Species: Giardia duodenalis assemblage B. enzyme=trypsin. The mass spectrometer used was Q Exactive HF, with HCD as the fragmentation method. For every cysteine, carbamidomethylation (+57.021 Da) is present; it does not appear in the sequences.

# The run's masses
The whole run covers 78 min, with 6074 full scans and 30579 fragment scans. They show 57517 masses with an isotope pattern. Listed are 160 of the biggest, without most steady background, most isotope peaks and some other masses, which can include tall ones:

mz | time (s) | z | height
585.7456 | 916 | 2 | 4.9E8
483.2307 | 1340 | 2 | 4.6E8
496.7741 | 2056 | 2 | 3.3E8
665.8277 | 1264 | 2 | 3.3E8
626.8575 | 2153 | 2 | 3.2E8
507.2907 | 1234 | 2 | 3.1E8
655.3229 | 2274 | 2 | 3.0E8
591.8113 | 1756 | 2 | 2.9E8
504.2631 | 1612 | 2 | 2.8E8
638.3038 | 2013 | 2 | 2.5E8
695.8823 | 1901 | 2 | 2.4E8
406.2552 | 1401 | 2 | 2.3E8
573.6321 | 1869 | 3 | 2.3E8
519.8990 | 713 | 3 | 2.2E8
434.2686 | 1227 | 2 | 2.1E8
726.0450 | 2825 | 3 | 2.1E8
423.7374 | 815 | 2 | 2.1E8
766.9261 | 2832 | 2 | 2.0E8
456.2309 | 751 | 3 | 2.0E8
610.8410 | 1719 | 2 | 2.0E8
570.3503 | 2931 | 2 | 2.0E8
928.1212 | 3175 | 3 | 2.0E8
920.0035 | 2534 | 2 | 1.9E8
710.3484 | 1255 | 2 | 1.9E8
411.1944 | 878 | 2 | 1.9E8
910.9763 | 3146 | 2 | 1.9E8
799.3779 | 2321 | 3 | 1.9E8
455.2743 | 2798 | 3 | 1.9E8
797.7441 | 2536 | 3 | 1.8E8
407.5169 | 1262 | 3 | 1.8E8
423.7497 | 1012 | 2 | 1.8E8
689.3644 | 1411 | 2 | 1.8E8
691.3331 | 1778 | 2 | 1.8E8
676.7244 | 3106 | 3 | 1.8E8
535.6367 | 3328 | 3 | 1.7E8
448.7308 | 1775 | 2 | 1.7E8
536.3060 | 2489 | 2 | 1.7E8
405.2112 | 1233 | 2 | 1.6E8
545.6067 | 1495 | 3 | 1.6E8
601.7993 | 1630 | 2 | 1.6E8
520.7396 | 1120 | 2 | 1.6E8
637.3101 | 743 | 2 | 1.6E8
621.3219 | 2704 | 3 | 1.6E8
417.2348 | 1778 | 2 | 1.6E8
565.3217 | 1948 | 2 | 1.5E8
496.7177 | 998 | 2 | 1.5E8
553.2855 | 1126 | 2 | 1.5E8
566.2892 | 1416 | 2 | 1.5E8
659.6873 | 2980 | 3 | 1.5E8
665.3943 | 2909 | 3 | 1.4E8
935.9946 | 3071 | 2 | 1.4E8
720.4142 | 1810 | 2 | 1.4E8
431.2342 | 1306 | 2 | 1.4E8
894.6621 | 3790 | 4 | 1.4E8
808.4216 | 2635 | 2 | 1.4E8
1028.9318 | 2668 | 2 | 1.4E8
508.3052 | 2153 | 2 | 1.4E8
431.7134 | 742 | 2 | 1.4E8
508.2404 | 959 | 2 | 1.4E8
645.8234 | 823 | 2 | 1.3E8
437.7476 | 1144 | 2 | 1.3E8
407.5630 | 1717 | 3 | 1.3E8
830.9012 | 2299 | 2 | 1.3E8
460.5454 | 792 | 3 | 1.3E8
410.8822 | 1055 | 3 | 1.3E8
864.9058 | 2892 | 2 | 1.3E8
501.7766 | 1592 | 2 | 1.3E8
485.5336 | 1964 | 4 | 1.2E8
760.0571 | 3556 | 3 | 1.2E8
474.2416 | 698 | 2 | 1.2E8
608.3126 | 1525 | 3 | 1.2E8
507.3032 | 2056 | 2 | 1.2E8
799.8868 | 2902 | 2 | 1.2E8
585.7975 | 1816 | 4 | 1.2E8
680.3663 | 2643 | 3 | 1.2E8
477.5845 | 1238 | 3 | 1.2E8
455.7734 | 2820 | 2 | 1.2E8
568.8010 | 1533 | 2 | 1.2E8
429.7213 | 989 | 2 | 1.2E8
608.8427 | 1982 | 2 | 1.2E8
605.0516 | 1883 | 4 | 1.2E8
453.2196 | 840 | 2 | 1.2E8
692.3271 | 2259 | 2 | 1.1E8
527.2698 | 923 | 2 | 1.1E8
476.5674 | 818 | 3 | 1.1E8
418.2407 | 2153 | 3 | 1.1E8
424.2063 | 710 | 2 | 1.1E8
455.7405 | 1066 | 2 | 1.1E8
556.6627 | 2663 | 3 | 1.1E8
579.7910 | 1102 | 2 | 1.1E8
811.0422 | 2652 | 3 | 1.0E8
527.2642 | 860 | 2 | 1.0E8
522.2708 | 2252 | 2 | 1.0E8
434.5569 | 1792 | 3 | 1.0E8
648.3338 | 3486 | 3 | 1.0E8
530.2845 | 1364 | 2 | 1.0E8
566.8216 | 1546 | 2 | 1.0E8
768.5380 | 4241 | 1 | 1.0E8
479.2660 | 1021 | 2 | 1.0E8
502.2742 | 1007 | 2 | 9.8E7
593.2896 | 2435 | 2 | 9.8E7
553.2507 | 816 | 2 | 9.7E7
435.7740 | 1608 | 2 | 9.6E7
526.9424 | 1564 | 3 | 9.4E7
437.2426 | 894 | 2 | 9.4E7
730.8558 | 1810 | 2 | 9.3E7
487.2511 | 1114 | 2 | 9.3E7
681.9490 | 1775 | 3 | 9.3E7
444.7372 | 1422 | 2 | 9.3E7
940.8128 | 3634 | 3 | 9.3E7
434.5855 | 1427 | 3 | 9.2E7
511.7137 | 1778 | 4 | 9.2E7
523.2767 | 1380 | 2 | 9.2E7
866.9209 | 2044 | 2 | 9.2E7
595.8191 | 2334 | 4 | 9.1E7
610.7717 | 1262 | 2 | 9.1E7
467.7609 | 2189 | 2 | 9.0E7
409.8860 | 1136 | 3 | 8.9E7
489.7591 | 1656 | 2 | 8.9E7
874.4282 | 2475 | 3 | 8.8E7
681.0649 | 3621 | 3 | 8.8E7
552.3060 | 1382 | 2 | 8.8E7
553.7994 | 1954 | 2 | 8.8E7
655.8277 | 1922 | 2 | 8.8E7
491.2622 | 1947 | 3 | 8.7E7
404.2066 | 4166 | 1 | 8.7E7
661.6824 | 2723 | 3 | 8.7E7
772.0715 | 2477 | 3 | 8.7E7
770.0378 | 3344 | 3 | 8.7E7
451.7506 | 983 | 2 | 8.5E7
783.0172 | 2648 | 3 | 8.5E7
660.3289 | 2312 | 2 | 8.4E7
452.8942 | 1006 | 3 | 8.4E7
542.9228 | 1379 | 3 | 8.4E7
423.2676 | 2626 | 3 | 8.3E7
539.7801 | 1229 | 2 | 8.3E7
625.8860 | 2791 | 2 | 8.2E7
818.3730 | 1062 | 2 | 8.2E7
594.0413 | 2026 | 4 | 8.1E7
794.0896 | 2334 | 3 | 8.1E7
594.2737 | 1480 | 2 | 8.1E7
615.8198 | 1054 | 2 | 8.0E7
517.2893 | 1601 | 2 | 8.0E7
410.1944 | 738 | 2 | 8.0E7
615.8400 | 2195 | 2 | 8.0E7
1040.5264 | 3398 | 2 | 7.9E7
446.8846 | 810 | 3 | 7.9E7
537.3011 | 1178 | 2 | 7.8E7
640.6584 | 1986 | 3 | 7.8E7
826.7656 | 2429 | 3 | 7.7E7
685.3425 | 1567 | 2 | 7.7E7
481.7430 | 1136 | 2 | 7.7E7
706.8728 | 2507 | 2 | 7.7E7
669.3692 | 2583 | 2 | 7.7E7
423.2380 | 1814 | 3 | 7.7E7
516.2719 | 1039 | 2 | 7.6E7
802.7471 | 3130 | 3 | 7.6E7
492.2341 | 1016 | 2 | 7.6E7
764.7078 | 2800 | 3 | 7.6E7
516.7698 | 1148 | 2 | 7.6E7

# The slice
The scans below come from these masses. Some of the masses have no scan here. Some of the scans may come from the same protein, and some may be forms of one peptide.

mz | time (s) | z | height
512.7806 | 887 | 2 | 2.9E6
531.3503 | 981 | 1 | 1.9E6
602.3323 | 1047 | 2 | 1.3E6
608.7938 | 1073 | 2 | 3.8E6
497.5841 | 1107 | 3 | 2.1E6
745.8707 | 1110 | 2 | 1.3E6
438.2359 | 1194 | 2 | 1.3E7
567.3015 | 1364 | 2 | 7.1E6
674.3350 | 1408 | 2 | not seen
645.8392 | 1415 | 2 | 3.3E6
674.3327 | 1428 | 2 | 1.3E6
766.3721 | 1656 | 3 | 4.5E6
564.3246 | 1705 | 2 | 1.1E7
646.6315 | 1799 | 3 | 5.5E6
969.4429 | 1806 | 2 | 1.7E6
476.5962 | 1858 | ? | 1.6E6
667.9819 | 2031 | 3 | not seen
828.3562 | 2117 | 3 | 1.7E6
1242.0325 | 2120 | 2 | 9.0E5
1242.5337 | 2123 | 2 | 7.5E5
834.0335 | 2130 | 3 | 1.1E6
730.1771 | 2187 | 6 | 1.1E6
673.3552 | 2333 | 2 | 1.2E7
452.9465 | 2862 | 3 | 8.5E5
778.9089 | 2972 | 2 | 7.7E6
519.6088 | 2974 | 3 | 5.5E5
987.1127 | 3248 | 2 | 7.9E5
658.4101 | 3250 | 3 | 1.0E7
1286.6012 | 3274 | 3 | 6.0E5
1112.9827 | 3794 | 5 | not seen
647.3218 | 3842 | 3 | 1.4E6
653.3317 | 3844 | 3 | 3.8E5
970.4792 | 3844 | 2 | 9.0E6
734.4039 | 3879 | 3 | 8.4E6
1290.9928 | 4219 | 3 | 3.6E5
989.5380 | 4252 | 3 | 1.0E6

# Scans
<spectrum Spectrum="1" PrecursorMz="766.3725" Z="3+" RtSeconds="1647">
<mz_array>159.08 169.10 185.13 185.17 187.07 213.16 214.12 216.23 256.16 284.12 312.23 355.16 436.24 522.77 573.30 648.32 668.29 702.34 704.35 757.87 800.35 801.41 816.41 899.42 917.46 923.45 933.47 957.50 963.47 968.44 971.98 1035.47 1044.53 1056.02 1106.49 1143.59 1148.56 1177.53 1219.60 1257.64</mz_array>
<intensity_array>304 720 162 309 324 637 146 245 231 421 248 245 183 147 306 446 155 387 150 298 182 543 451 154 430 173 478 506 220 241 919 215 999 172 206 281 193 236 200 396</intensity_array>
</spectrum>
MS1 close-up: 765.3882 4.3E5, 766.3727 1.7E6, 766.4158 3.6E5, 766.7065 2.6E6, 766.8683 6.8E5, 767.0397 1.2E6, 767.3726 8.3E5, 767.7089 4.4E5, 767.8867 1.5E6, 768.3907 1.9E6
Best hit: GEPAPSNSNSVNVSGVVEHTTSK - near certain
Labelled peaks: 1044.53 = y10 | 971.98 = y19²⁺ | 169.10 = PA internal | 801.41 = y7 | 957.50 = y9 | 284.12 = b3 | 1257.64 = y12 | 702.34 = y6 | 187.07 = b2 | 573.30 = y5 | 159.08 = a2 | 1143.59 = y11 | 355.16 = b4 | 256.16 = GVV internal | 963.47 = y19-NH3²⁺ | 436.24 = y4 | 923.45 = y18²⁺ | 1056.02 = y21²⁺ | 704.35 = y21³⁺ | 522.77 = y10²⁺ | 214.12 = VN internal

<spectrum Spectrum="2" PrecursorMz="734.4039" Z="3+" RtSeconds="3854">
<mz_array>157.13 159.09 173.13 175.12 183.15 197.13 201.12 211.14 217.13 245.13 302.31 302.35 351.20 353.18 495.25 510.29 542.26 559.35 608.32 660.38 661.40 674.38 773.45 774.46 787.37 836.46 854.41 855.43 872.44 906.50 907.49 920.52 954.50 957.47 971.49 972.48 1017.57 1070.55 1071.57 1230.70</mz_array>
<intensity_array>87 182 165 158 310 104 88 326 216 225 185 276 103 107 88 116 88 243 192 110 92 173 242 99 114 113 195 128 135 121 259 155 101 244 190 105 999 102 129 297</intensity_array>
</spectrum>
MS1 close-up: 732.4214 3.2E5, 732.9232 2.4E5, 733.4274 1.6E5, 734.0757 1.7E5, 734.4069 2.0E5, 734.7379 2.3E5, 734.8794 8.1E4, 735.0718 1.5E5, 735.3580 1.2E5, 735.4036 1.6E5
Best hit: HIGVSNYTVPLLADLLNYAK - very likely
Source protein: Aldose reductase (QR46_3467, A0A132NR43)
Labelled peaks: 1230.70 = y11 | 907.49 = y8 | 854.41 = b8-H2O | 608.32 = b6 | 971.49 = b9 | 674.38 = b13-H2O²⁺ | 872.44 = b8 | 836.46 = y7 | 495.25 = y4 | 201.12 = y2-NH3

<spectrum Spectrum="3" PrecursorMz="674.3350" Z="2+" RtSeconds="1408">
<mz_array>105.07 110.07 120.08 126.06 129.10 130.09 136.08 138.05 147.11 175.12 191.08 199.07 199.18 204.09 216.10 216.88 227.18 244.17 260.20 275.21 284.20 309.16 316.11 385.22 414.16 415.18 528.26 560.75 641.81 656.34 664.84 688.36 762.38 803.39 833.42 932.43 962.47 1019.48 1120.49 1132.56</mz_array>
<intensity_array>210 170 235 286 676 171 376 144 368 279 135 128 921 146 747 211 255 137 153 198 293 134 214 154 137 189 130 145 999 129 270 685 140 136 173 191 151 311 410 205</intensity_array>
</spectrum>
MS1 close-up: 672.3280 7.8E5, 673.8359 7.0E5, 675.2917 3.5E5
Best hit: SQLGEASTLGCPK - likely; SQLGEASTIGCPK - long shot
Source protein: Leucine-rich repeat protein (QR46_1629, A0A132NW97)
Labelled peaks for the first candidate: 216.10 = b2 | 129.10 = y1-H2O | 147.11 = y1 | 1019.48 = y10 | 1132.56 = y11 | 833.42 = y8 | 130.09 = y1-NH3 | 962.47 = y9 | 762.38 = y7 | 244.17 = y2 | 199.07 = b2-NH3
Likely interfering peptide: LLGMEDPSNDKK (2+, m/z 673.84): 227.18 = b2 | 275.21 = y2 | 284.20 = b3 | 688.36 = y6 | 803.39 = y7 | 932.43 = y8 | 1120.49 = y10

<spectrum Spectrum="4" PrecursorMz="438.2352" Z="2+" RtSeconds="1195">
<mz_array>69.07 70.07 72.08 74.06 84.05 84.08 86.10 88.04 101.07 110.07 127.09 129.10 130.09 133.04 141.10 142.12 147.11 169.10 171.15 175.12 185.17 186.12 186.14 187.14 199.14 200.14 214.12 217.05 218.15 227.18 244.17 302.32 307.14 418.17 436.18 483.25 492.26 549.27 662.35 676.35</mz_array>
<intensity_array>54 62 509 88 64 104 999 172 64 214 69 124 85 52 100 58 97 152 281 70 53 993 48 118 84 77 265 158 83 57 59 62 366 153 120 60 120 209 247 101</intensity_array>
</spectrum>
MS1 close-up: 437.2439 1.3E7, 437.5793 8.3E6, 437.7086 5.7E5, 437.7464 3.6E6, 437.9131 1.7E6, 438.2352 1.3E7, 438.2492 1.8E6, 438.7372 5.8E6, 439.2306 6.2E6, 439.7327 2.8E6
Best hit: NVILECK - near certain
Source protein: Aldose reductase (QR46_3467, A0A132NR43)
Labelled peaks: 86.10 = L/I immonium | 186.12 = a2 | 72.08 = V immonium | 307.14 = y2 | 214.12 = b2 | 662.35 = y5 | 549.27 = y4 | 418.17 = y3-H2O | 129.10 = y1-H2O | 436.18 = y3 | 84.08 = K-NH3 immonium | 147.11 = y1 | 130.09 = y1-NH3 | 84.05 = E-H2O immonium | 227.18 = IL internal | 133.04 = C(cam) immonium

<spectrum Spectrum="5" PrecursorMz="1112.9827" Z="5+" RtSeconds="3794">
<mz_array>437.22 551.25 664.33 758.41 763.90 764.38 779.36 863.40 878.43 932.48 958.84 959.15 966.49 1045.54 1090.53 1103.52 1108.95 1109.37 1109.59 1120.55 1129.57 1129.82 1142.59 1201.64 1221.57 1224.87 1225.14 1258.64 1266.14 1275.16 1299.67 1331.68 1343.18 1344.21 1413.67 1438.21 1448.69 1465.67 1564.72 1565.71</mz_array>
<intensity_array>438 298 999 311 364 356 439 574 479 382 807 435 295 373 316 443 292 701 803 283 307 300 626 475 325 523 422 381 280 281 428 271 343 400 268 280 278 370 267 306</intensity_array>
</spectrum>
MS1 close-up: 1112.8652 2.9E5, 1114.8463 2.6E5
Best hit: no confident match

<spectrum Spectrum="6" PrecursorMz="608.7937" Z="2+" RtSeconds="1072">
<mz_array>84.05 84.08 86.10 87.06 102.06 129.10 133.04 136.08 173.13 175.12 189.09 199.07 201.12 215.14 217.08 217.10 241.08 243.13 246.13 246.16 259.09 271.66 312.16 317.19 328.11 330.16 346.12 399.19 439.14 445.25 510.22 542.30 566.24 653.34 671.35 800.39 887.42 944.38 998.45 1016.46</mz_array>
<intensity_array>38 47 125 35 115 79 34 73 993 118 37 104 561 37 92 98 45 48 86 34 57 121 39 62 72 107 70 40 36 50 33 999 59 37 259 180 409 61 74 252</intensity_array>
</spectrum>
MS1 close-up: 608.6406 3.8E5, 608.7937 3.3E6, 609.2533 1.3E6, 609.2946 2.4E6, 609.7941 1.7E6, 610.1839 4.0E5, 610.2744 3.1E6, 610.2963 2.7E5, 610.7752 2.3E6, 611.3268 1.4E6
Best hit: SLESEEPGAAAR - near certain
Labelled peaks: 542.30 = y6 | 173.13 = a2 | 201.12 = b2 | 887.42 = y9 | 671.35 = y7 | 1016.46 = y10 | 800.39 = y8 | 86.10 = L/I immonium | 271.66 = y6²⁺ | 175.12 = y1 | 102.06 = E immonium | 330.16 = b3 | 199.07 = ES-H2O internal | 217.08 = ES internal | 998.45 = y10-H2O | 328.11 = ESE-H2O internal | 346.12 = ESE internal | 317.19 = y3 | 259.09 = EE internal | 445.25 = y5 | 243.13 = LE internal | 241.08 = EE-H2O internal | 399.19 = b4-H2O | 312.16 = b3-H2O | 84.05 = E-H2O immonium | 189.09 = ES-CO internal | 653.34 = y7-H2O | 215.14 = LE-CO internal | 246.16 = y2

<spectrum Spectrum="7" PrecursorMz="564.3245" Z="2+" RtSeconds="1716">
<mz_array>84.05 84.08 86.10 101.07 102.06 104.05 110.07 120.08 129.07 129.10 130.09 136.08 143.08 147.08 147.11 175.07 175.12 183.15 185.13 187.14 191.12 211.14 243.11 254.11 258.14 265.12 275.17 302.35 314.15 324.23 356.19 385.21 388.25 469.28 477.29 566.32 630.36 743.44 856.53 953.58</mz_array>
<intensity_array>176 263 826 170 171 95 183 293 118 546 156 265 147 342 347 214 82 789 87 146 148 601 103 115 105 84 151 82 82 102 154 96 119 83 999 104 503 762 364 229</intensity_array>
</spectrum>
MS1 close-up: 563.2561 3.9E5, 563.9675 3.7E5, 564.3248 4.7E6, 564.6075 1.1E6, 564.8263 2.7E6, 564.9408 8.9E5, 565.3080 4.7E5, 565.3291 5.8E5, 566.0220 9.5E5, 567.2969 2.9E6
Best hit: SSPLINQLQK - near certain
Labelled peaks: 477.29 = y8²⁺ | 86.10 = L/I immonium | 183.15 = PL-CO internal | 743.44 = y6 | 211.14 = PL internal | 129.10 = y1-H2O | 630.36 = y5 | 856.53 = y7 | 147.11 = y1 | 147.08 = a2 | 84.08 = K-NH3 immonium | 953.58 = y8 | 175.07 = b2 | 84.05 = Q-NH3 immonium | 101.07 = Q immonium | 130.09 = y1-NH3 | 356.19 = INQ internal | 275.17 = y2 | 388.25 = y3 | 254.11 = b3-H2O | 258.14 = y2-NH3 | 566.32 = PLINQ internal | 243.11 = NQ internal | 324.23 = PLI internal | 385.21 = b4 | 469.28 = LINQ internal

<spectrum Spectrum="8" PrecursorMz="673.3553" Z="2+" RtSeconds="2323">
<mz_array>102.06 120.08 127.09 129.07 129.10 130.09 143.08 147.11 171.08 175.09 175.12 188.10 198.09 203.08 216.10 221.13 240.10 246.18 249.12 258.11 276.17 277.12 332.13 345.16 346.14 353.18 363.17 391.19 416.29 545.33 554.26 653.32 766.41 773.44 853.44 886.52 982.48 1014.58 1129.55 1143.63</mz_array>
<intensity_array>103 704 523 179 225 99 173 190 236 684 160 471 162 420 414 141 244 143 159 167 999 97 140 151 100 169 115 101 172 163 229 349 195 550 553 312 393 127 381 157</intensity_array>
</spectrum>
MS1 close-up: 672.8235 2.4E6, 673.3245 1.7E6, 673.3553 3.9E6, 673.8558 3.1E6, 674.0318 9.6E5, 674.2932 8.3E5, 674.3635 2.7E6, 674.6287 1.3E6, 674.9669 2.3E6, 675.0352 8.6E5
Best hit: AMEQLVEEGLVK - near certain
Source protein: Aldose reductase (QR46_3467, A0A132NR43)
Labelled peaks: 175.09 = a2 | 773.44 = y7 | 203.08 = b2 | 886.52 = y8 | 129.10 = y1-H2O | 147.11 = y1 | 416.29 = y4 | 545.33 = y5 | 1143.63 = y10 | 246.18 = y2 | 332.13 = b3 | 1014.58 = y9 | 102.06 = E immonium | 130.09 = y1-NH3
Likely interfering peptide: NTFESLVYDTR (2+, m/z 672.82): 175.12 = y1 | 216.10 = b2 | 276.17 = y2 | 363.17 = b3 | 391.19 = y3 | 554.26 = y4 | 653.32 = y5 | 766.41 = y6 | 853.44 = y7 | 982.48 = y8 | 1129.55 = y9

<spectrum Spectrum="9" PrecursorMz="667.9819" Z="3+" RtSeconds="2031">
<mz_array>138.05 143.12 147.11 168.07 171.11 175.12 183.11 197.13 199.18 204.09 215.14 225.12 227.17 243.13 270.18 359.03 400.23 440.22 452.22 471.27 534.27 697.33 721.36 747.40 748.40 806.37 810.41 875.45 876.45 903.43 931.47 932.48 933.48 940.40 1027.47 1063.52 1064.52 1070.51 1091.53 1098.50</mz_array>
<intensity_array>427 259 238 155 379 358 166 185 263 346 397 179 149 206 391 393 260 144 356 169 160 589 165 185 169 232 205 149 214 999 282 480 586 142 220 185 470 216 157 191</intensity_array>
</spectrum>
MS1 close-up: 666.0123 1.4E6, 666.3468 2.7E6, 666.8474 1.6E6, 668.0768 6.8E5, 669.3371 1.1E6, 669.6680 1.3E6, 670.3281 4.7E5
Best hit: RYDVYICGAPGCTIEAR via the M+1 peak - very likely
Labelled peaks: 903.43 = y8 | 697.33 = b5 | 175.12 = y1 | 452.22 = y8²⁺ | 806.37 = y7 | 1027.47 = b8 | 1070.51 = a9 | 810.41 = b6 | 1098.50 = b9 | 534.27 = b4

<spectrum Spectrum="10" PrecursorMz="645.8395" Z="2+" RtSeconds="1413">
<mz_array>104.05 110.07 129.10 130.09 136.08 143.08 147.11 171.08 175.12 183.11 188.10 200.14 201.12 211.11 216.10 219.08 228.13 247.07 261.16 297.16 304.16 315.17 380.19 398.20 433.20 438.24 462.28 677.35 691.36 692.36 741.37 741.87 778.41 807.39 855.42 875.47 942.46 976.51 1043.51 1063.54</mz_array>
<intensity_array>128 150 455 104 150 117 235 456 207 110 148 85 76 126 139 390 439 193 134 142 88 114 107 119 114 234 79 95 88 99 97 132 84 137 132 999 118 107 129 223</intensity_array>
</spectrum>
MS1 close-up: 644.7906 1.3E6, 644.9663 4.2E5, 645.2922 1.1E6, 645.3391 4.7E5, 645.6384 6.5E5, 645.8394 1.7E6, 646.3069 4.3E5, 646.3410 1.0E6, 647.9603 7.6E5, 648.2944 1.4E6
Best hit: INSTPGMQTTLK - very likely
Labelled peaks: 875.47 = y8 | 129.10 = y1-H2O | 228.13 = b2 | 147.11 = y1 | 438.24 = y8²⁺ | 1063.54 = y10 | 297.16 = b3-H2O | 104.05 = M immonium | 211.11 = b2-NH3 | 398.20 = b4-H2O | 315.17 = b3 | 976.51 = y9 | 130.09 = y1-NH3 | 200.14 = a2 | 778.41 = y7

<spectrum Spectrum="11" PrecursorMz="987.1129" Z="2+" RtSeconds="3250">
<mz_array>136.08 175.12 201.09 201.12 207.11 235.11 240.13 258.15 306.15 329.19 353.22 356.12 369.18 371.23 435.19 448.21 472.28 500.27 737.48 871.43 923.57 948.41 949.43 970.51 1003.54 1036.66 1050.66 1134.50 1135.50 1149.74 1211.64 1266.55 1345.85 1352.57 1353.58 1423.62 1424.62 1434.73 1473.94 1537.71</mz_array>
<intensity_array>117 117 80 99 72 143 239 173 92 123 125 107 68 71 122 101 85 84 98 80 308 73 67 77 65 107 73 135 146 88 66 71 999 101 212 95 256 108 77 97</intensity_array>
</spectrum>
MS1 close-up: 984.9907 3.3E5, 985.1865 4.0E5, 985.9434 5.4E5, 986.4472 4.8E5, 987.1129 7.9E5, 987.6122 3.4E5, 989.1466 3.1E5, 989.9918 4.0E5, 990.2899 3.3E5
Best hit: GISLEKPVLLPVSLVVPGR - near certain
Labelled peaks: 1345.85 = y13 | 923.57 = y9 | 240.13 = b3-H2O | 258.15 = b3 | 353.22 = b4-H2O | 329.19 = y3 | 175.12 = y1 | 1036.66 = y10 | 201.12 = IS internal | 737.48 = y14²⁺ | 1149.74 = y11 | 472.28 = a5 | 500.27 = b5 | 1473.94 = y14 | 1050.66 = b10 | 371.23 = b4

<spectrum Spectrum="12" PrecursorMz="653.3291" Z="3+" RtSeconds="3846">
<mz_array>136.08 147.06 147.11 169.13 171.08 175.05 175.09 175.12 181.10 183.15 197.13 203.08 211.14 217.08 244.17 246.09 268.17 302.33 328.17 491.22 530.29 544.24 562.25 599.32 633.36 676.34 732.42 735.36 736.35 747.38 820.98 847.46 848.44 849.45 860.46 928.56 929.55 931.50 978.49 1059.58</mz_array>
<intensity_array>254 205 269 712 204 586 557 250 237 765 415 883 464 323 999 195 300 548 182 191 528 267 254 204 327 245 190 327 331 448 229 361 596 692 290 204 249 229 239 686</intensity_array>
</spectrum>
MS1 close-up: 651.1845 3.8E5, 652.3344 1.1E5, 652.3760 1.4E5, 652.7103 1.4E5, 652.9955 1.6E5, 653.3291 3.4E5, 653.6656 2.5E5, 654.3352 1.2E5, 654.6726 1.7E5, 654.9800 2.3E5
Best hit: TDPTFPVGFM[Oxidation]DVFEIPK via the M+2 peak - very likely
Labelled peaks: 244.17 = y2 | 847.46 = y7 | 633.36 = y5 | 217.08 = b2 | 147.11 = y1 | 544.24 = b5-H2O | 562.25 = b5 | 732.42 = y6

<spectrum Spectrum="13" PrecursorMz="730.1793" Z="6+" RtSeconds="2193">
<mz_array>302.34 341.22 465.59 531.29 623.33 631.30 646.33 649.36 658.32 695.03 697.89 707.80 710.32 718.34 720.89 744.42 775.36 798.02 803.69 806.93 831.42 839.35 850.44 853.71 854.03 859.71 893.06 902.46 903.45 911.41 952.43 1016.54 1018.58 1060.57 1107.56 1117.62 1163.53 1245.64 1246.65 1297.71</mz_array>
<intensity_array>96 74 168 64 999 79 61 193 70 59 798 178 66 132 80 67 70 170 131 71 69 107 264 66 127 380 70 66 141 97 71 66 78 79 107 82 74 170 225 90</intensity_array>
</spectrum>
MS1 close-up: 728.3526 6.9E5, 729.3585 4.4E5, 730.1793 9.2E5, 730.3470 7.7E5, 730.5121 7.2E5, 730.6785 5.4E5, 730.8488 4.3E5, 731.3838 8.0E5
Best hit: SRGVEECPTCHTPVGCIHAENQGVSSMPPALLKEDQDLR via the M+1 peak - very likely
Labelled peaks: 697.89 = y12²⁺ | 859.71 = b23³⁺ | 850.44 = y15²⁺ | 649.36 = y11²⁺ | 707.80 = b12²⁺ | 798.02 = b21³⁺ | 465.59 = y12³⁺ | 903.45 = y7 | 1297.71 = y11 | 806.93 = y14²⁺ | 658.32 = b6 | 775.36 = y6 | 1016.54 = y8 | 531.29 = y4

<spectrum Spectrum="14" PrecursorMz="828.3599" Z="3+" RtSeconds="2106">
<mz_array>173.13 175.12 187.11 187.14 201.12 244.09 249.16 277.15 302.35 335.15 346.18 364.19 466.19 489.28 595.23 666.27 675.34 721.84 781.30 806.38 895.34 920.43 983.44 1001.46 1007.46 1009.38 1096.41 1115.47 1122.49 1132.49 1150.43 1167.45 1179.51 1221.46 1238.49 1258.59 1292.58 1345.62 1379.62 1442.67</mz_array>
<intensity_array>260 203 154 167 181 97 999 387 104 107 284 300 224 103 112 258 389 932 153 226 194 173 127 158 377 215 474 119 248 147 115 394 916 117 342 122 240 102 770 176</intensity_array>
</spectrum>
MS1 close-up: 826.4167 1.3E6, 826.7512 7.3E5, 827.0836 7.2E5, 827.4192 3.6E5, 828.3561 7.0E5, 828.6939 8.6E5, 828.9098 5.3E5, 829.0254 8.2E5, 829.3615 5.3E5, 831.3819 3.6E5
Best hit: SVDQEGNTGLMIAASNNDAEMCR - near certain
Labelled peaks: 1096.41 = y9 | 1167.45 = y10 | 1238.49 = y11 | 666.27 = y5 | 466.19 = y3 | 1009.38 = y8 | 175.12 = y1 | 895.34 = y7 | 1001.46 = b10 | 187.11 = b2 | 781.30 = y6 | 1132.49 = b11 | 983.44 = b10-H2O | 1115.47 = b11-NH3 | 1221.46 = y11-NH3 | 1150.43 = y10-NH3 | 595.23 = y4 | 335.15 = y2

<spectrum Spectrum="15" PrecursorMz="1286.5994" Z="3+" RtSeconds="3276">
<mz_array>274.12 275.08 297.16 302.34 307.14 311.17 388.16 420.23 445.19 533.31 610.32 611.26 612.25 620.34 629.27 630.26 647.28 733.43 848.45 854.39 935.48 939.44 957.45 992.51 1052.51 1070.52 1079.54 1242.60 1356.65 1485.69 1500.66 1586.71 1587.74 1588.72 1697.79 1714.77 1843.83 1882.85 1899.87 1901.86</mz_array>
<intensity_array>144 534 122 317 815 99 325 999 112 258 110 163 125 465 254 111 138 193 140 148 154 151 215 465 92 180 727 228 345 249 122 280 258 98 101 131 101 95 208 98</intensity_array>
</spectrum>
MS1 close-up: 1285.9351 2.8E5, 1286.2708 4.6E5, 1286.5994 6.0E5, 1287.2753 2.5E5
Best hit: NCIGTTPNVLADEDITELGQQTENYSGSDLSILCK via the M+2 peak - near certain
Labelled peaks: 420.23 = y3 | 307.14 = y2 | 1079.54 = y10 | 275.08 = b2 | 992.51 = y9 | 620.34 = y5 | 1356.65 = y12 | 388.16 = b3 | 533.31 = y4 | 629.27 = b6-H2O | 1485.69 = y13 | 1242.60 = y11 | 957.45 = b9 | 1899.87 = y17 | 733.43 = y6 | 1070.52 = b10 | 935.48 = y8 | 939.44 = b9-H2O | 274.12 = CI internal | 848.45 = y7 | 647.28 = b6 | 1500.66 = b14 | 445.19 = b4 | 630.26 = b6-NH3 | 610.32 = PNVLAD internal | 1843.83 = b17 | 1697.79 = b16-NH3 | 311.17 = PNV internal | 1882.85 = y17-NH3 | 1052.51 = b10-H2O

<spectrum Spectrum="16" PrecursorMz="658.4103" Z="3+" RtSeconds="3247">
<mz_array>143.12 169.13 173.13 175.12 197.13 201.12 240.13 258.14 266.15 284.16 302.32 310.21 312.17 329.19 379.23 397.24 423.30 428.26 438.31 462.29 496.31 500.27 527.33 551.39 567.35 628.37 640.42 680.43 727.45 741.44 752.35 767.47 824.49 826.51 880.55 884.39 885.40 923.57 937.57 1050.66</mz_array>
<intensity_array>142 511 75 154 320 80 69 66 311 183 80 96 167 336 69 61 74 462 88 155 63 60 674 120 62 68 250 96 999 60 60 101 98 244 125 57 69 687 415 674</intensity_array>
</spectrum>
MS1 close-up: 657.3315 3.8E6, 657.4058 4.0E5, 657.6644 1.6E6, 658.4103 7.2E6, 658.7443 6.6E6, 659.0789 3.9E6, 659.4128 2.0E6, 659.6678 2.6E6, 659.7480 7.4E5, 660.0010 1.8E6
Same neutral mass as scan 11, in a different charge state and at about the same time. Shared peaks include scan 11's b3, b5, b10, y1, y3 and y9.
Best hit: GISLEKPVLLPVSLVVPGR - near certain
Labelled peaks: 727.45 = y7 | 923.57 = y9 | 527.33 = y5 | 1050.66 = b10 | 169.13 = PV-CO internal | 428.26 = y4 | 937.57 = b9 | 329.19 = y3 | 197.13 = PV internal | 266.15 = PVS-H2O internal | 640.42 = y6 | 826.51 = y8 | 284.16 = PVS internal | 312.17 = y3-NH3 | 462.29 = y9²⁺ | 175.12 = y1 | 143.12 = a2 | 824.49 = b8 | 310.21 = PVL internal | 438.31 = KPVL internal | 201.12 = IS internal | 173.13 = IS-CO internal | 423.30 = PVLL internal | 240.13 = b3-H2O | 628.37 = b6 | 258.14 = b3 | 496.31 = PVSLV internal | 397.24 = LPVS internal | 500.27 = b5

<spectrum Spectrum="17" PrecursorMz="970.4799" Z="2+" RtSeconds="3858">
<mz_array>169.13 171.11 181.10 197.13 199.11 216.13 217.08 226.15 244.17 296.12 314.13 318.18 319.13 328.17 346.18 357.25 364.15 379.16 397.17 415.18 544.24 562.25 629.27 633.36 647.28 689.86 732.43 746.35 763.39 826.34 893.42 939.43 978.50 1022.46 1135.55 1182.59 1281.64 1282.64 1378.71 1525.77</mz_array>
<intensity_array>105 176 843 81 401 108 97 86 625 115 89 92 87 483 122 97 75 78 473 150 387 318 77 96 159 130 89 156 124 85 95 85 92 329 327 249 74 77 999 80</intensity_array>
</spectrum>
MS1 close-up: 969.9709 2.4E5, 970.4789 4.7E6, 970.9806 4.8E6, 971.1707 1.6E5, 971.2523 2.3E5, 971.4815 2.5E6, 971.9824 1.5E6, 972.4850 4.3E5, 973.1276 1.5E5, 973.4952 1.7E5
Best hit: TDPTFPVGFMDVFEIPK - near certain
Labelled peaks: 1378.71 = y12 | 181.10 = PT-H2O internal | 244.17 = y2 | 328.17 = PTF-H2O internal | 397.17 = b4-H2O | 199.11 = PT internal | 544.24 = b5-H2O | 562.25 = b5 | 1182.59 = y10 | 171.11 = PT-CO internal | 647.28 = PVGFMD internal | 415.18 = b4 | 689.86 = y12²⁺ | 763.39 = y13²⁺ | 346.18 = PTF internal | 296.12 = b3-H2O | 169.13 = PV-CO internal | 357.25 = y3 | 217.08 = b2 | 633.36 = y5 | 978.50 = y8 | 732.43 = y6 | 314.13 = b3 | 226.15 = y2-H2O | 197.13 = PV internal | 1525.77 = y13 | 1282.64 = y11 isotope | 1281.64 = y11

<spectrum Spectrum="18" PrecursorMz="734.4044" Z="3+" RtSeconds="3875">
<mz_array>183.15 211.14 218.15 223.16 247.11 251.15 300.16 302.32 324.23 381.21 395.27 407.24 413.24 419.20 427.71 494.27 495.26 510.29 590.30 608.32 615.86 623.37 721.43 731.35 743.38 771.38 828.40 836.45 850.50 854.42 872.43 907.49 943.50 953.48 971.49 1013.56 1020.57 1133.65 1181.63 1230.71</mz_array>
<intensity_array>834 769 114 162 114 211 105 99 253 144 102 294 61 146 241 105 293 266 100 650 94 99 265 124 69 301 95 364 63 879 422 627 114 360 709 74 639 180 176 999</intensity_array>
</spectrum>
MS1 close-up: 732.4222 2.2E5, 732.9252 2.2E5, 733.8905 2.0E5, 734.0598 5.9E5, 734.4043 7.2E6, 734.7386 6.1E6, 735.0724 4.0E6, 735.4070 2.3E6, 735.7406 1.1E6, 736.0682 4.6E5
The same precursor as scan 2 and at about the same time. Recurring here: scan 2's b6, b8, b9, y4, y7, y8 and y11.
Best hit: HIGVSNYTVPLLADLLNYAK - near certain
Source protein: Aldose reductase (QR46_3467, A0A132NR43)
Labelled peaks: 1230.71 = y11 | 854.42 = b8-H2O | 183.15 = PL-CO internal | 211.14 = PL internal | 971.49 = b9 | 608.32 = b6 | 1020.57 = y9 | 907.49 = y8 | 872.43 = b8 | 836.45 = y7 | 953.48 = b9-H2O | 771.38 = b7 | 407.24 = b4 | 495.26 = y4 | 510.29 = PLLAD internal | 721.43 = y6 | 324.23 = PLL internal | 427.71 = b8-H2O²⁺ | 251.15 = b2 | 1133.65 = y10 | 1181.63 = b11 | 223.16 = a2 | 381.21 = y3 | 943.50 = a9 | 218.15 = y2 | 494.27 = b5 | 300.16 = LAD internal | 395.27 = PLLA internal | 590.30 = b6-H2O | 623.37 = PLLADL internal | 615.86 = y11²⁺ | 743.38 = a7 | 413.24 = LLAD internal

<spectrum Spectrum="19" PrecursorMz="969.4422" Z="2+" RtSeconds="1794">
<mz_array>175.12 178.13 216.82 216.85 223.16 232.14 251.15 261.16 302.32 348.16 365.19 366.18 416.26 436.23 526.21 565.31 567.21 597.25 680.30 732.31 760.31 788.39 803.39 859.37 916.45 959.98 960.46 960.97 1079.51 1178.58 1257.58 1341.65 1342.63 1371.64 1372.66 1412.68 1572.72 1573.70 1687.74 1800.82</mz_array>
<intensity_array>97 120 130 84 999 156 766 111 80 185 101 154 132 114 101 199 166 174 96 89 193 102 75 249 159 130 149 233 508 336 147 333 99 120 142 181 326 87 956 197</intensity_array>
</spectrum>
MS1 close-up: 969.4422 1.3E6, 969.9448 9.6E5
Best hit: HIDCAYVYQNEEAIGR - near certain
Source protein: Aldose reductase (QR46_3467, A0A132NR43)
Labelled peaks: 223.16 = a2 | 1687.74 = y14 | 251.15 = b2 | 1079.51 = y9 | 1178.58 = y10 | 1341.65 = y11 | 1572.72 = y13 | 859.37 = b7 | 1800.82 = y15 | 760.31 = b6 | 1412.68 = y12 | 597.25 = b5 | 916.45 = y8 | 232.14 = y2 | 366.18 = b3 | 416.26 = y4 | 788.39 = y7 | 526.21 = b4 | 175.12 = y1 | 732.31 = a6

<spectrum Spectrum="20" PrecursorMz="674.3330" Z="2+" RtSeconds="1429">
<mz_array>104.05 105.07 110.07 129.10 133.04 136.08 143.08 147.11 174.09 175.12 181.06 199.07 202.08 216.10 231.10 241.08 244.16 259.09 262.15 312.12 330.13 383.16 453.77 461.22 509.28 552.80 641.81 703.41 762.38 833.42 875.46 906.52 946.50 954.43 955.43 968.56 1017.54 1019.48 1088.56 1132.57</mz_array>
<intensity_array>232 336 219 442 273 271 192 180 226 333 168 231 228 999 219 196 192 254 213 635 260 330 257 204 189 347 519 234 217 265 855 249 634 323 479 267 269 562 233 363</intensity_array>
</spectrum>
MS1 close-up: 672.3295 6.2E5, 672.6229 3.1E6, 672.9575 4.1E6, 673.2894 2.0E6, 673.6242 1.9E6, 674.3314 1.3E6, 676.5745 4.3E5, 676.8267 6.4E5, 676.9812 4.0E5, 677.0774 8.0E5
Best hit: SQLGEASTLGCPK - likely; SQLGEASTIGCPK - long shot
Source protein: Leucine-rich repeat protein (QR46_1629, A0A132NW97)
Labelled peaks for the first candidate: 216.10 = b2 | 1019.48 = y10 | 129.10 = y1-H2O | 1132.57 = y11 | 133.04 = C(cam) immonium | 833.42 = y8 | 199.07 = b2-NH3 | 762.38 = y7 | 461.22 = y4 | 244.16 = y2 | 147.11 = y1

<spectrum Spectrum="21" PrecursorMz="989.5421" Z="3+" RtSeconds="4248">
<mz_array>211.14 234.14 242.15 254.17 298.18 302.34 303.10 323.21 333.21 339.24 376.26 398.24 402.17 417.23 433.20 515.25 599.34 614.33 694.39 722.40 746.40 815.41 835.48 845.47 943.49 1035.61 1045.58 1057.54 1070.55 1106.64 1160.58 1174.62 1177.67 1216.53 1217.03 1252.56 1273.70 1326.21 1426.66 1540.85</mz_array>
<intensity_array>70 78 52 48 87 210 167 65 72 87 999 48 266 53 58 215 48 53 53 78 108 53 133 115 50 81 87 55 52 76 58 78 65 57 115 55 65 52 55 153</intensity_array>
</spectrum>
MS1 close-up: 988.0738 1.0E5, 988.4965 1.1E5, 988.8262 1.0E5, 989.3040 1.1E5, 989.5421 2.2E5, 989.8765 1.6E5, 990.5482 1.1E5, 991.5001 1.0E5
Best hit: [Acetyl]-MEVIVNSTTAPLKPAVVESIVSLIEER - near certain
Labelled peaks: 402.17 = b3 | 515.25 = b4 | 303.10 = b2 | 1540.85 = y14 | 845.47 = y7 | 746.40 = y6 | 1045.58 = y9 | 339.24 = PLK internal | 1174.62 = y10 | 722.40 = y13²⁺ | 1273.70 = y11 | 433.20 = y3 | 614.33 = b5 | 815.41 = b7

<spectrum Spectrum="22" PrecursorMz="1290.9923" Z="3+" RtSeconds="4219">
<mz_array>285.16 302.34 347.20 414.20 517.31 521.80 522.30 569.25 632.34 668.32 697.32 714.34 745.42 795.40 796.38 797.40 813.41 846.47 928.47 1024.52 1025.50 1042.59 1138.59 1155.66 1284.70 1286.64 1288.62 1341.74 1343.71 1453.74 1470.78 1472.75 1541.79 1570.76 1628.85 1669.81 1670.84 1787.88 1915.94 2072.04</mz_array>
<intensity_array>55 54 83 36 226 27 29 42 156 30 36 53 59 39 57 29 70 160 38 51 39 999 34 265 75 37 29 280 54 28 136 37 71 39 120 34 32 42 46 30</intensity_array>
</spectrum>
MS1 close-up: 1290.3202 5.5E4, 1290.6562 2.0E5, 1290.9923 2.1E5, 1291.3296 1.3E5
Best hit: no reliable match

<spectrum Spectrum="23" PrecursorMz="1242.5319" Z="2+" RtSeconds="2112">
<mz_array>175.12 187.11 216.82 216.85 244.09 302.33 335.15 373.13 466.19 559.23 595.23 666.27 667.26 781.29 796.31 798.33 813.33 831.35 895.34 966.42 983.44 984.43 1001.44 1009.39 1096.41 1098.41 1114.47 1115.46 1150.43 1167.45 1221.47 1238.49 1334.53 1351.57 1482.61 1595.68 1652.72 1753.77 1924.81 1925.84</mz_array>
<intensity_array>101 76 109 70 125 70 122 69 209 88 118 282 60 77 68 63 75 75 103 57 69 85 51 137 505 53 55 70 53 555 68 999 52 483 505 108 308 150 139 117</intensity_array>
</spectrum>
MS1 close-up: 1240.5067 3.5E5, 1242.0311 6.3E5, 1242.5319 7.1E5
Best hit: SVDQEGNTGLMIAASNNDAEMCR via the M+1 peak - near certain
Labelled peaks: 1238.49 = y11 | 1167.45 = y10 | 1096.41 = y9 | 1482.61 = y13 | 1351.57 = y12 | 1652.72 = y15 | 666.27 = y5 | 466.19 = y3 | 1753.77 = y16 | 1924.81 = y18 | 1009.39 = y8 | 244.09 = DQ internal | 335.15 = y2 | 595.23 = y4 | 1595.68 = y14 | 895.34 = y7 | 175.12 = y1 | 559.23 = b5 | 984.43 = b10-H2O isotope | 781.29 = y6 | 187.11 = b2 | 813.33 = b8-H2O | 831.35 = b8 | 1115.46 = b11-NH3 | 373.13 = DQE internal | 983.44 = b10-H2O | 1221.47 = y11-NH3 | 1114.47 = b11-H2O | 1150.43 = y10-NH3

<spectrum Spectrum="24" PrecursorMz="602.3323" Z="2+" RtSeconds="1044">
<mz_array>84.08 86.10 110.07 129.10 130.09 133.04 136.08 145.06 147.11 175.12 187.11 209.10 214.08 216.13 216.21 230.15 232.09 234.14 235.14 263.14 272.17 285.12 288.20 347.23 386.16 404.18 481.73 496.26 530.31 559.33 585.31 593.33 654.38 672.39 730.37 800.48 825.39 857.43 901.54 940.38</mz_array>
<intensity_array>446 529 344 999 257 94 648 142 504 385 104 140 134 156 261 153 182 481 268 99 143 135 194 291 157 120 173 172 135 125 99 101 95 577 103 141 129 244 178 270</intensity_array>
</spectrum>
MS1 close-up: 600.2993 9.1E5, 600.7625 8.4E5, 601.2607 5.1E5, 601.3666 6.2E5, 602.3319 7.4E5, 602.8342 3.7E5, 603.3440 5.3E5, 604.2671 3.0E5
Best hit: SGSATKPLDISK - near certain
Source protein: Leucine-rich repeat protein (QR46_1629, A0A132NW97)
Labelled peaks: 129.10 = y1-H2O | 672.39 = y6 | 86.10 = L/I immonium | 147.11 = y1 | 234.14 = y2 | 84.08 = K-NH3 immonium | 347.23 = y3 | 130.09 = y1-NH3 | 857.43 = b9 | 232.09 = b3 | 901.54 = y8 | 386.16 = b5-H2O | 216.13 = y2-H2O | 230.15 = TK internal | 145.06 = b2 | 800.48 = y7 | 530.31 = y10²⁺ | 285.12 = b4-H2O | 214.08 = b3-H2O | 404.18 = b5 | 593.33 = precursor-H2O²⁺ | 654.38 = y6-H2O

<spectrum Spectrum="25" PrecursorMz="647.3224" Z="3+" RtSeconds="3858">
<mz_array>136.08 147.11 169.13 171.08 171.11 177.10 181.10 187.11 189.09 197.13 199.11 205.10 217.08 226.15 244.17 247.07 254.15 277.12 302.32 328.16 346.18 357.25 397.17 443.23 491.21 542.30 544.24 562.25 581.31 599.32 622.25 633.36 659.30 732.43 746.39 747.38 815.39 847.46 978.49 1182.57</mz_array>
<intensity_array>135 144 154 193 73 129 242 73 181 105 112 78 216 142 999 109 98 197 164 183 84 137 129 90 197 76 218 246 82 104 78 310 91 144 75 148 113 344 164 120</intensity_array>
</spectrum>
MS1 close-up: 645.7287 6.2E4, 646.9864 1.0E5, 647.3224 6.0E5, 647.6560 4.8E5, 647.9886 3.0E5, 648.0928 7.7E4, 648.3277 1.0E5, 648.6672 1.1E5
The same neutral mass as scan 17, in a different charge state and at about the same time. Recurring here: that scan's b2, b5, y2, y3, y5, y6 and y8.
Best hit: TDPTFPVGFMDVFEIPK - near certain
Labelled peaks: 244.17 = y2 | 847.46 = y7 | 633.36 = y5 | 562.25 = b5 | 181.10 = PT-H2O internal | 544.24 = b5-H2O | 217.08 = b2 | 491.21 = DVFE internal | 277.12 = FE internal | 328.16 = PTF-H2O internal | 189.09 = a2 | 978.49 = y8 | 169.13 = PV-CO internal | 732.43 = y6 | 147.11 = y1 | 226.15 = y2-H2O | 357.25 = y3 | 397.17 = b4-H2O | 177.10 = GF-CO internal | 815.39 = b8 | 199.11 = PT internal | 247.07 = MD internal | 197.13 = PV internal | 599.32 = PTFPVG internal | 254.15 = PVG internal | 659.30 = b6 | 346.18 = PTF internal | 205.10 = GF internal | 542.30 = PTFPV internal | 171.11 = PT-CO internal

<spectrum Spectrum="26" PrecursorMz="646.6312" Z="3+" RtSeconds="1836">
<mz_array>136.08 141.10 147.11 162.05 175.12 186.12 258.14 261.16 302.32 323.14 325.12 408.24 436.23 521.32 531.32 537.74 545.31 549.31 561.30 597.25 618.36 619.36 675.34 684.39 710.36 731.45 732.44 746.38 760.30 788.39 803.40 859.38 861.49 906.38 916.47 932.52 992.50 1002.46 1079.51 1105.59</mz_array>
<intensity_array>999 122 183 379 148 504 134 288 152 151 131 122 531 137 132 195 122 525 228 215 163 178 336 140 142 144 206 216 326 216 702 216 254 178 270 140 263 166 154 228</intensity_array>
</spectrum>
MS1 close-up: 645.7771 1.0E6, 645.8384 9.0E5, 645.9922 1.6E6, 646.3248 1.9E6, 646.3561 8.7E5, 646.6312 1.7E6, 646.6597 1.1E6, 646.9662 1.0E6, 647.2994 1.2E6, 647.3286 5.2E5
Same neutral mass as scan 19, in a different charge state. The peaks in common include that scan's b5, b6, b7, y1, y7 and y9.
Best hit: HIDCAYVYQNEEAIGR - very likely
Source protein: Aldose reductase (QR46_3467, A0A132NR43)
Labelled peaks: 136.08 = Y immonium | 760.30 = b6 | 788.39 = y7 | 859.38 = b7 | 597.25 = b5 | 1079.51 = y9 | 175.12 = y1 | 545.31 = y5

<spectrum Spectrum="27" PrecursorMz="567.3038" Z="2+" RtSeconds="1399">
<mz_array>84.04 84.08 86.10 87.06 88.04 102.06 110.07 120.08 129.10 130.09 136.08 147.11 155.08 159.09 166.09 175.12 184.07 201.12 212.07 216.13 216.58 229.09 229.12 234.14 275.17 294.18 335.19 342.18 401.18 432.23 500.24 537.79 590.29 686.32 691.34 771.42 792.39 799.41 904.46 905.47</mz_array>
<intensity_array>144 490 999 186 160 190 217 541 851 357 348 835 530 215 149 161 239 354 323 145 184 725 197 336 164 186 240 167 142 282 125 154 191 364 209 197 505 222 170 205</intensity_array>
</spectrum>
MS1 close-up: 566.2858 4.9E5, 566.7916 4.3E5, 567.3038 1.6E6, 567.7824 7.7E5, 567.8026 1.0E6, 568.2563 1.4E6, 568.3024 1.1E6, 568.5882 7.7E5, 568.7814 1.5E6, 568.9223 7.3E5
Best hit: REDVWITSK - near certain
Source protein: Aldose reductase (QR46_3467, A0A132NR43)
Labelled peaks: 86.10 = L/I immonium | 129.10 = y1-H2O | 147.11 = y1 | 84.08 = K-NH3 immonium | 686.32 = b5 | 130.09 = y1-NH3 | 234.14 = y2 | 335.19 = y3 | 799.41 = b6 | 159.09 = W immonium | 771.42 = a6 | 102.06 = E immonium | 88.04 = D immonium | 216.13 = y2-H2O | 84.04 = E-H2O immonium | 401.18 = b3 | 500.24 = b4
Likely interfering peptide: NNITTWEQK (2+, m/z 567.28): 229.09 = b2 | 275.17 = y2 | 342.18 = b3 | 590.29 = y4 | 691.34 = y5 | 792.39 = y6 | 905.47 = y7

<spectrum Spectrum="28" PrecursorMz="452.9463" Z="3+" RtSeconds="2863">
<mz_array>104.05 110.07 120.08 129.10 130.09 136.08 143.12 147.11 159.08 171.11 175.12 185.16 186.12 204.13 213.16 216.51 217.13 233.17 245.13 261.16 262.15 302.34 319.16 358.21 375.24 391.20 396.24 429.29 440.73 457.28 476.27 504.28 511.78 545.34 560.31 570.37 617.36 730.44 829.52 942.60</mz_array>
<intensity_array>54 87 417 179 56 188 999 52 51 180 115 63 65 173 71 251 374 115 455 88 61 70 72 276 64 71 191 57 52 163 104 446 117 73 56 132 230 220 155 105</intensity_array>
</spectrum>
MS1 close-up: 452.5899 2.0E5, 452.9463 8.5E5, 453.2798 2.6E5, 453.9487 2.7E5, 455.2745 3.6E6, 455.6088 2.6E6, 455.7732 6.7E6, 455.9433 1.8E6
Best hit: GIPFIVLIGKDGK - near certain
Labelled peaks: 143.12 = a2 | 245.13 = PF internal | 504.28 = y5 | 120.08 = F immonium | 217.13 = PF-CO internal | 358.21 = IPF internal | 617.36 = y6 | 730.44 = y7 | 396.24 = y11³⁺ | 171.11 = b2 | 129.10 = y1-H2O | 204.13 = y2 | 457.28 = PFIV internal | 829.52 = y8 | 570.37 = PFIVL internal | 233.17 = FI-CO internal | 942.60 = y9 | 261.16 = FI internal | 545.34 = y10²⁺ | 319.16 = y3 | 213.16 = IV internal | 186.12 = y2-H2O | 185.16 = IV-CO internal | 130.09 = y1-NH3 | 147.11 = y1

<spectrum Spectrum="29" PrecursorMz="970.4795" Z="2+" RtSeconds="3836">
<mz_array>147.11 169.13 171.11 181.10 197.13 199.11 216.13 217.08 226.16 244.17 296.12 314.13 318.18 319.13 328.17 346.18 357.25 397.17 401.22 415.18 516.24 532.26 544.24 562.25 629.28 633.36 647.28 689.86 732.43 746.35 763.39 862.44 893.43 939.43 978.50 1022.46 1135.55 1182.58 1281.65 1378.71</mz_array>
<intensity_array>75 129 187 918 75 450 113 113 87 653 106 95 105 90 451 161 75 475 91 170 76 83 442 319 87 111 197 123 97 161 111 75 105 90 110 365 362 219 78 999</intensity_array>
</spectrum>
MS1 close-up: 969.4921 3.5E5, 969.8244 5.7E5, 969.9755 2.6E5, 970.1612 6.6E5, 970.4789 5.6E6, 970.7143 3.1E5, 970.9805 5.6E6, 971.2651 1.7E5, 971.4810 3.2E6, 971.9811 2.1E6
The same precursor as scan 17 and at about the same time. Shared peaks include scan 17's y5, y6, y8, y10, y11, y12, y12²⁺ and y13²⁺.
Best hit: TDPTFPVGFMDVFEIPK - near certain
Labelled peaks: 1378.71 = y12 | 181.10 = PT-H2O internal | 244.17 = y2 | 397.17 = b4-H2O | 328.17 = PTF-H2O internal | 199.11 = PT internal | 544.24 = b5-H2O | 562.25 = b5 | 1182.58 = y10 | 647.28 = PVGFMD internal | 171.11 = PT-CO internal | 415.18 = b4 | 346.18 = PTF internal | 169.13 = PV-CO internal | 689.86 = y12²⁺ | 217.08 = b2 | 633.36 = y5 | 763.39 = y13²⁺ | 978.50 = y8 | 296.12 = b3-H2O | 732.43 = y6 | 314.13 = b3 | 401.22 = FPVG internal | 226.16 = y2-H2O | 532.26 = PVGFM internal | 1281.65 = y11 | 197.13 = PV internal | 862.44 = y15²⁺ | 147.11 = y1 | 357.25 = y3

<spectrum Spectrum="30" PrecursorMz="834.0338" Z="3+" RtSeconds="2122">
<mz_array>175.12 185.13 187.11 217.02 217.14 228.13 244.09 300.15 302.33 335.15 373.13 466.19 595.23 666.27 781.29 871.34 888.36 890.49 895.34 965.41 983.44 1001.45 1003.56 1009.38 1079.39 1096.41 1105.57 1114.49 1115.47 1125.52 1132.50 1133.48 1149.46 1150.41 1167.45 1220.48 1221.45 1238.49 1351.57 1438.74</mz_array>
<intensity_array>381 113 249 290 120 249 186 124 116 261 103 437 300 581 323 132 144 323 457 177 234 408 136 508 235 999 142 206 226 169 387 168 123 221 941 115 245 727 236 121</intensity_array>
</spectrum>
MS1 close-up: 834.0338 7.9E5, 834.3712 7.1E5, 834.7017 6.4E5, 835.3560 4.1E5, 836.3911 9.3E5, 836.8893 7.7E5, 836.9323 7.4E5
Best hit: SVDQEGNTGLM[Oxidation]IAASNNDAEMCR via the M+1 peak - very likely
Labelled peaks: 1096.41 = y9 | 1167.45 = y10 | 1238.49 = y11 | 666.27 = y5 | 1009.38 = y8 | 895.34 = y7 | 466.19 = y3 | 1001.45 = b10 | 175.12 = y1 | 781.29 = y6 | 595.23 = y4 | 335.15 = y2 | 187.11 = b2 | 1351.57 = y12 | 1079.39 = y9-NH3 | 983.44 = b10-H2O | 244.09 = DQ internal | 888.36 = b9 | 871.34 = b9-NH3 | 1220.48 = y11-H2O | 185.13 = IA internal | 373.13 = DQE internal

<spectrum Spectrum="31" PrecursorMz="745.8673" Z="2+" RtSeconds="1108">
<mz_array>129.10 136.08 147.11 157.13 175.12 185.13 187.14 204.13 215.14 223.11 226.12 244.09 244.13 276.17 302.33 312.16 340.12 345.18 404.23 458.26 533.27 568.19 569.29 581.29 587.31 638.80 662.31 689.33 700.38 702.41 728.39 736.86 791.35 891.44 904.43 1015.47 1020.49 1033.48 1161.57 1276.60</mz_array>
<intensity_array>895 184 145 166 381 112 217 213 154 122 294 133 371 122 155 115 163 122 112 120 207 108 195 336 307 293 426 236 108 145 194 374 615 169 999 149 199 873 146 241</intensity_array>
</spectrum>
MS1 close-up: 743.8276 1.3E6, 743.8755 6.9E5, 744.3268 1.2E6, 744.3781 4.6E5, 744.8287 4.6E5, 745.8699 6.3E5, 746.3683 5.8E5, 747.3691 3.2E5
Best hit: LTDKELEEEQTR - near certain
Labelled peaks: 904.43 = y7 | 1033.48 = y8 | 791.35 = y6 | 662.31 = y5 | 175.12 = y1 | 736.86 = precursor-H2O²⁺ | 244.13 = DK internal | 581.29 = y9²⁺ | 587.31 = b5 | 638.80 = y10²⁺ | 1276.60 = y10 | 689.33 = y11²⁺ | 187.14 = a2 | 533.27 = y4 | 569.29 = b5-H2O | 215.14 = b2 | 1015.47 = y8-H2O | 1161.57 = y9 | 276.17 = y2 | 345.18 = TDK internal | 458.26 = b4 | 312.16 = b3-H2O | 404.23 = y3 | 700.38 = b6

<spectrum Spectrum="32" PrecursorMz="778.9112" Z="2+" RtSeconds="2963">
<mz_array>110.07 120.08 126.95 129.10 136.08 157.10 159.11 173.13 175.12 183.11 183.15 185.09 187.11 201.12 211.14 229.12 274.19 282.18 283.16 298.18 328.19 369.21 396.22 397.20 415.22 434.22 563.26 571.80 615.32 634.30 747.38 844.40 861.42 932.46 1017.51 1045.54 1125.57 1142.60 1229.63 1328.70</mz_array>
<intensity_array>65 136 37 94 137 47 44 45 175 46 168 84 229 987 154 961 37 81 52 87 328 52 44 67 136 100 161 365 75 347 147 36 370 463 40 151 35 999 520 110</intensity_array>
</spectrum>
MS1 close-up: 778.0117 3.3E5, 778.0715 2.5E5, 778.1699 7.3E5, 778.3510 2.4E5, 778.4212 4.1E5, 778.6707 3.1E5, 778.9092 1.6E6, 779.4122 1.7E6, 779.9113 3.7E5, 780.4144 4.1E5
Best hit: DIVSPLANLAECVR - near certain
Labelled peaks: 1142.60 = y10 | 201.12 = a2 | 229.12 = b2 | 1229.63 = y11 | 932.46 = y8 | 861.42 = y7 | 571.80 = y10²⁺ | 634.30 = y5 | 328.19 = b3 | 187.11 = VS internal | 175.12 = y1 | 183.15 = PL-CO internal | 563.26 = y4 | 211.14 = PL internal | 1045.54 = y9 | 747.38 = y6 | 415.22 = b4 | 1328.70 = y12 | 434.22 = y3 | 298.18 = SPL internal | 185.09 = SP internal | 282.18 = PLA internal | 615.32 = y11²⁺ | 397.20 = b4-H2O | 369.21 = SPLA internal | 157.10 = SP-CO internal | 396.22 = PLAN internal | 159.11 = VS-CO internal | 274.19 = y2 | 844.40 = y7-NH3 | 1125.57 = y10-NH3

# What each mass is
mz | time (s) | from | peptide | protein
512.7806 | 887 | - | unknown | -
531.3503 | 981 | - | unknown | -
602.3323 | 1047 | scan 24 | SGSATKPLDISK | Leucine-rich repeat protein (A0A132NW97)
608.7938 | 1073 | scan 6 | SLESEEPGAAAR | -
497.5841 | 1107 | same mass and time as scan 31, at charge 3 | LTDKELEEEQTR | -
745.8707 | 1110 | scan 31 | LTDKELEEEQTR | -
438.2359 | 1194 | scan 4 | NVILECK | Aldose reductase (A0A132NR43)
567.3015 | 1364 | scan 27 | REDVWITSK | Aldose reductase (A0A132NR43)
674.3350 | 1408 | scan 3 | SQLGEASTLGCPK (I or L uncertain) | Leucine-rich repeat protein (A0A132NW97)
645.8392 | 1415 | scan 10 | INSTPGMQTTLK | -
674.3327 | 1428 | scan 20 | SQLGEASTLGCPK (I or L uncertain) | Leucine-rich repeat protein (A0A132NW97)
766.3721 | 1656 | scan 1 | GEPAPSNSNSVNVSGVVEHTTSK | -
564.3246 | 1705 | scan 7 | SSPLINQLQK | -
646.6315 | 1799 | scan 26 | HIDCAYVYQNEEAIGR | Aldose reductase (A0A132NR43)
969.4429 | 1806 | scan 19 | HIDCAYVYQNEEAIGR | Aldose reductase (A0A132NR43)
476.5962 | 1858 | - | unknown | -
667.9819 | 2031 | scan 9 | RYDVYICGAPGCTIEAR via the M+1 peak | -
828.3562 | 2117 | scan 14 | SVDQEGNTGLMIAASNNDAEMCR | -
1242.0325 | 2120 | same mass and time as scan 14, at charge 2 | SVDQEGNTGLMIAASNNDAEMCR | -
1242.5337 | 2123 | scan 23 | SVDQEGNTGLMIAASNNDAEMCR via the M+1 peak | -
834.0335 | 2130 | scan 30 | SVDQEGNTGLM[Oxidation]IAASNNDAEMCR via the M+1 peak | -
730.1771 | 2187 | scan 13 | SRGVEECPTCHTPVGCIHAENQGVSSMPPALLKEDQDLR via the M+1 peak | -
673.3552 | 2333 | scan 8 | AMEQLVEEGLVK | Aldose reductase (A0A132NR43)
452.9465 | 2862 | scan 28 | GIPFIVLIGKDGK | -
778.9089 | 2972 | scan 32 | DIVSPLANLAECVR | -
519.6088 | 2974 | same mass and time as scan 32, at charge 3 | DIVSPLANLAECVR | -
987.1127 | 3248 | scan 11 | GISLEKPVLLPVSLVVPGR | -
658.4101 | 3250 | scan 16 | GISLEKPVLLPVSLVVPGR | -
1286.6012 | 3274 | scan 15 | NCIGTTPNVLADEDITELGQQTENYSGSDLSILCK via the M+2 peak | -
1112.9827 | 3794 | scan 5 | unknown | -
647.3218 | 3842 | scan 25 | TDPTFPVGFMDVFEIPK | -
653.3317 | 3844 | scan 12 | TDPTFPVGFM[Oxidation]DVFEIPK via the M+2 peak | -
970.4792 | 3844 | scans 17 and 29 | TDPTFPVGFMDVFEIPK | -
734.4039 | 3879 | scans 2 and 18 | HIGVSNYTVPLLADLLNYAK | Aldose reductase (A0A132NR43)
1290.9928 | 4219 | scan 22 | unknown | -
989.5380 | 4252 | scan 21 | [Acetyl]-MEVIVNSTTAPLKPAVVESIVSLIEER | -

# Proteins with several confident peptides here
- Scans 2, 4, 8, 18, 19, 26 and 27: 5 peptides of Aldose reductase (QR46_3467, A0A132NR43). These scans cover residues 33-48, 63-71, 139-170 and 222-228 of its 313 residues.
- Scans 3, 20 and 24: 2 peptides of Leucine-rich repeat protein (QR46_1629, A0A132NW97). These scans cover residues 351-362 and 667-679 of its 760 residues.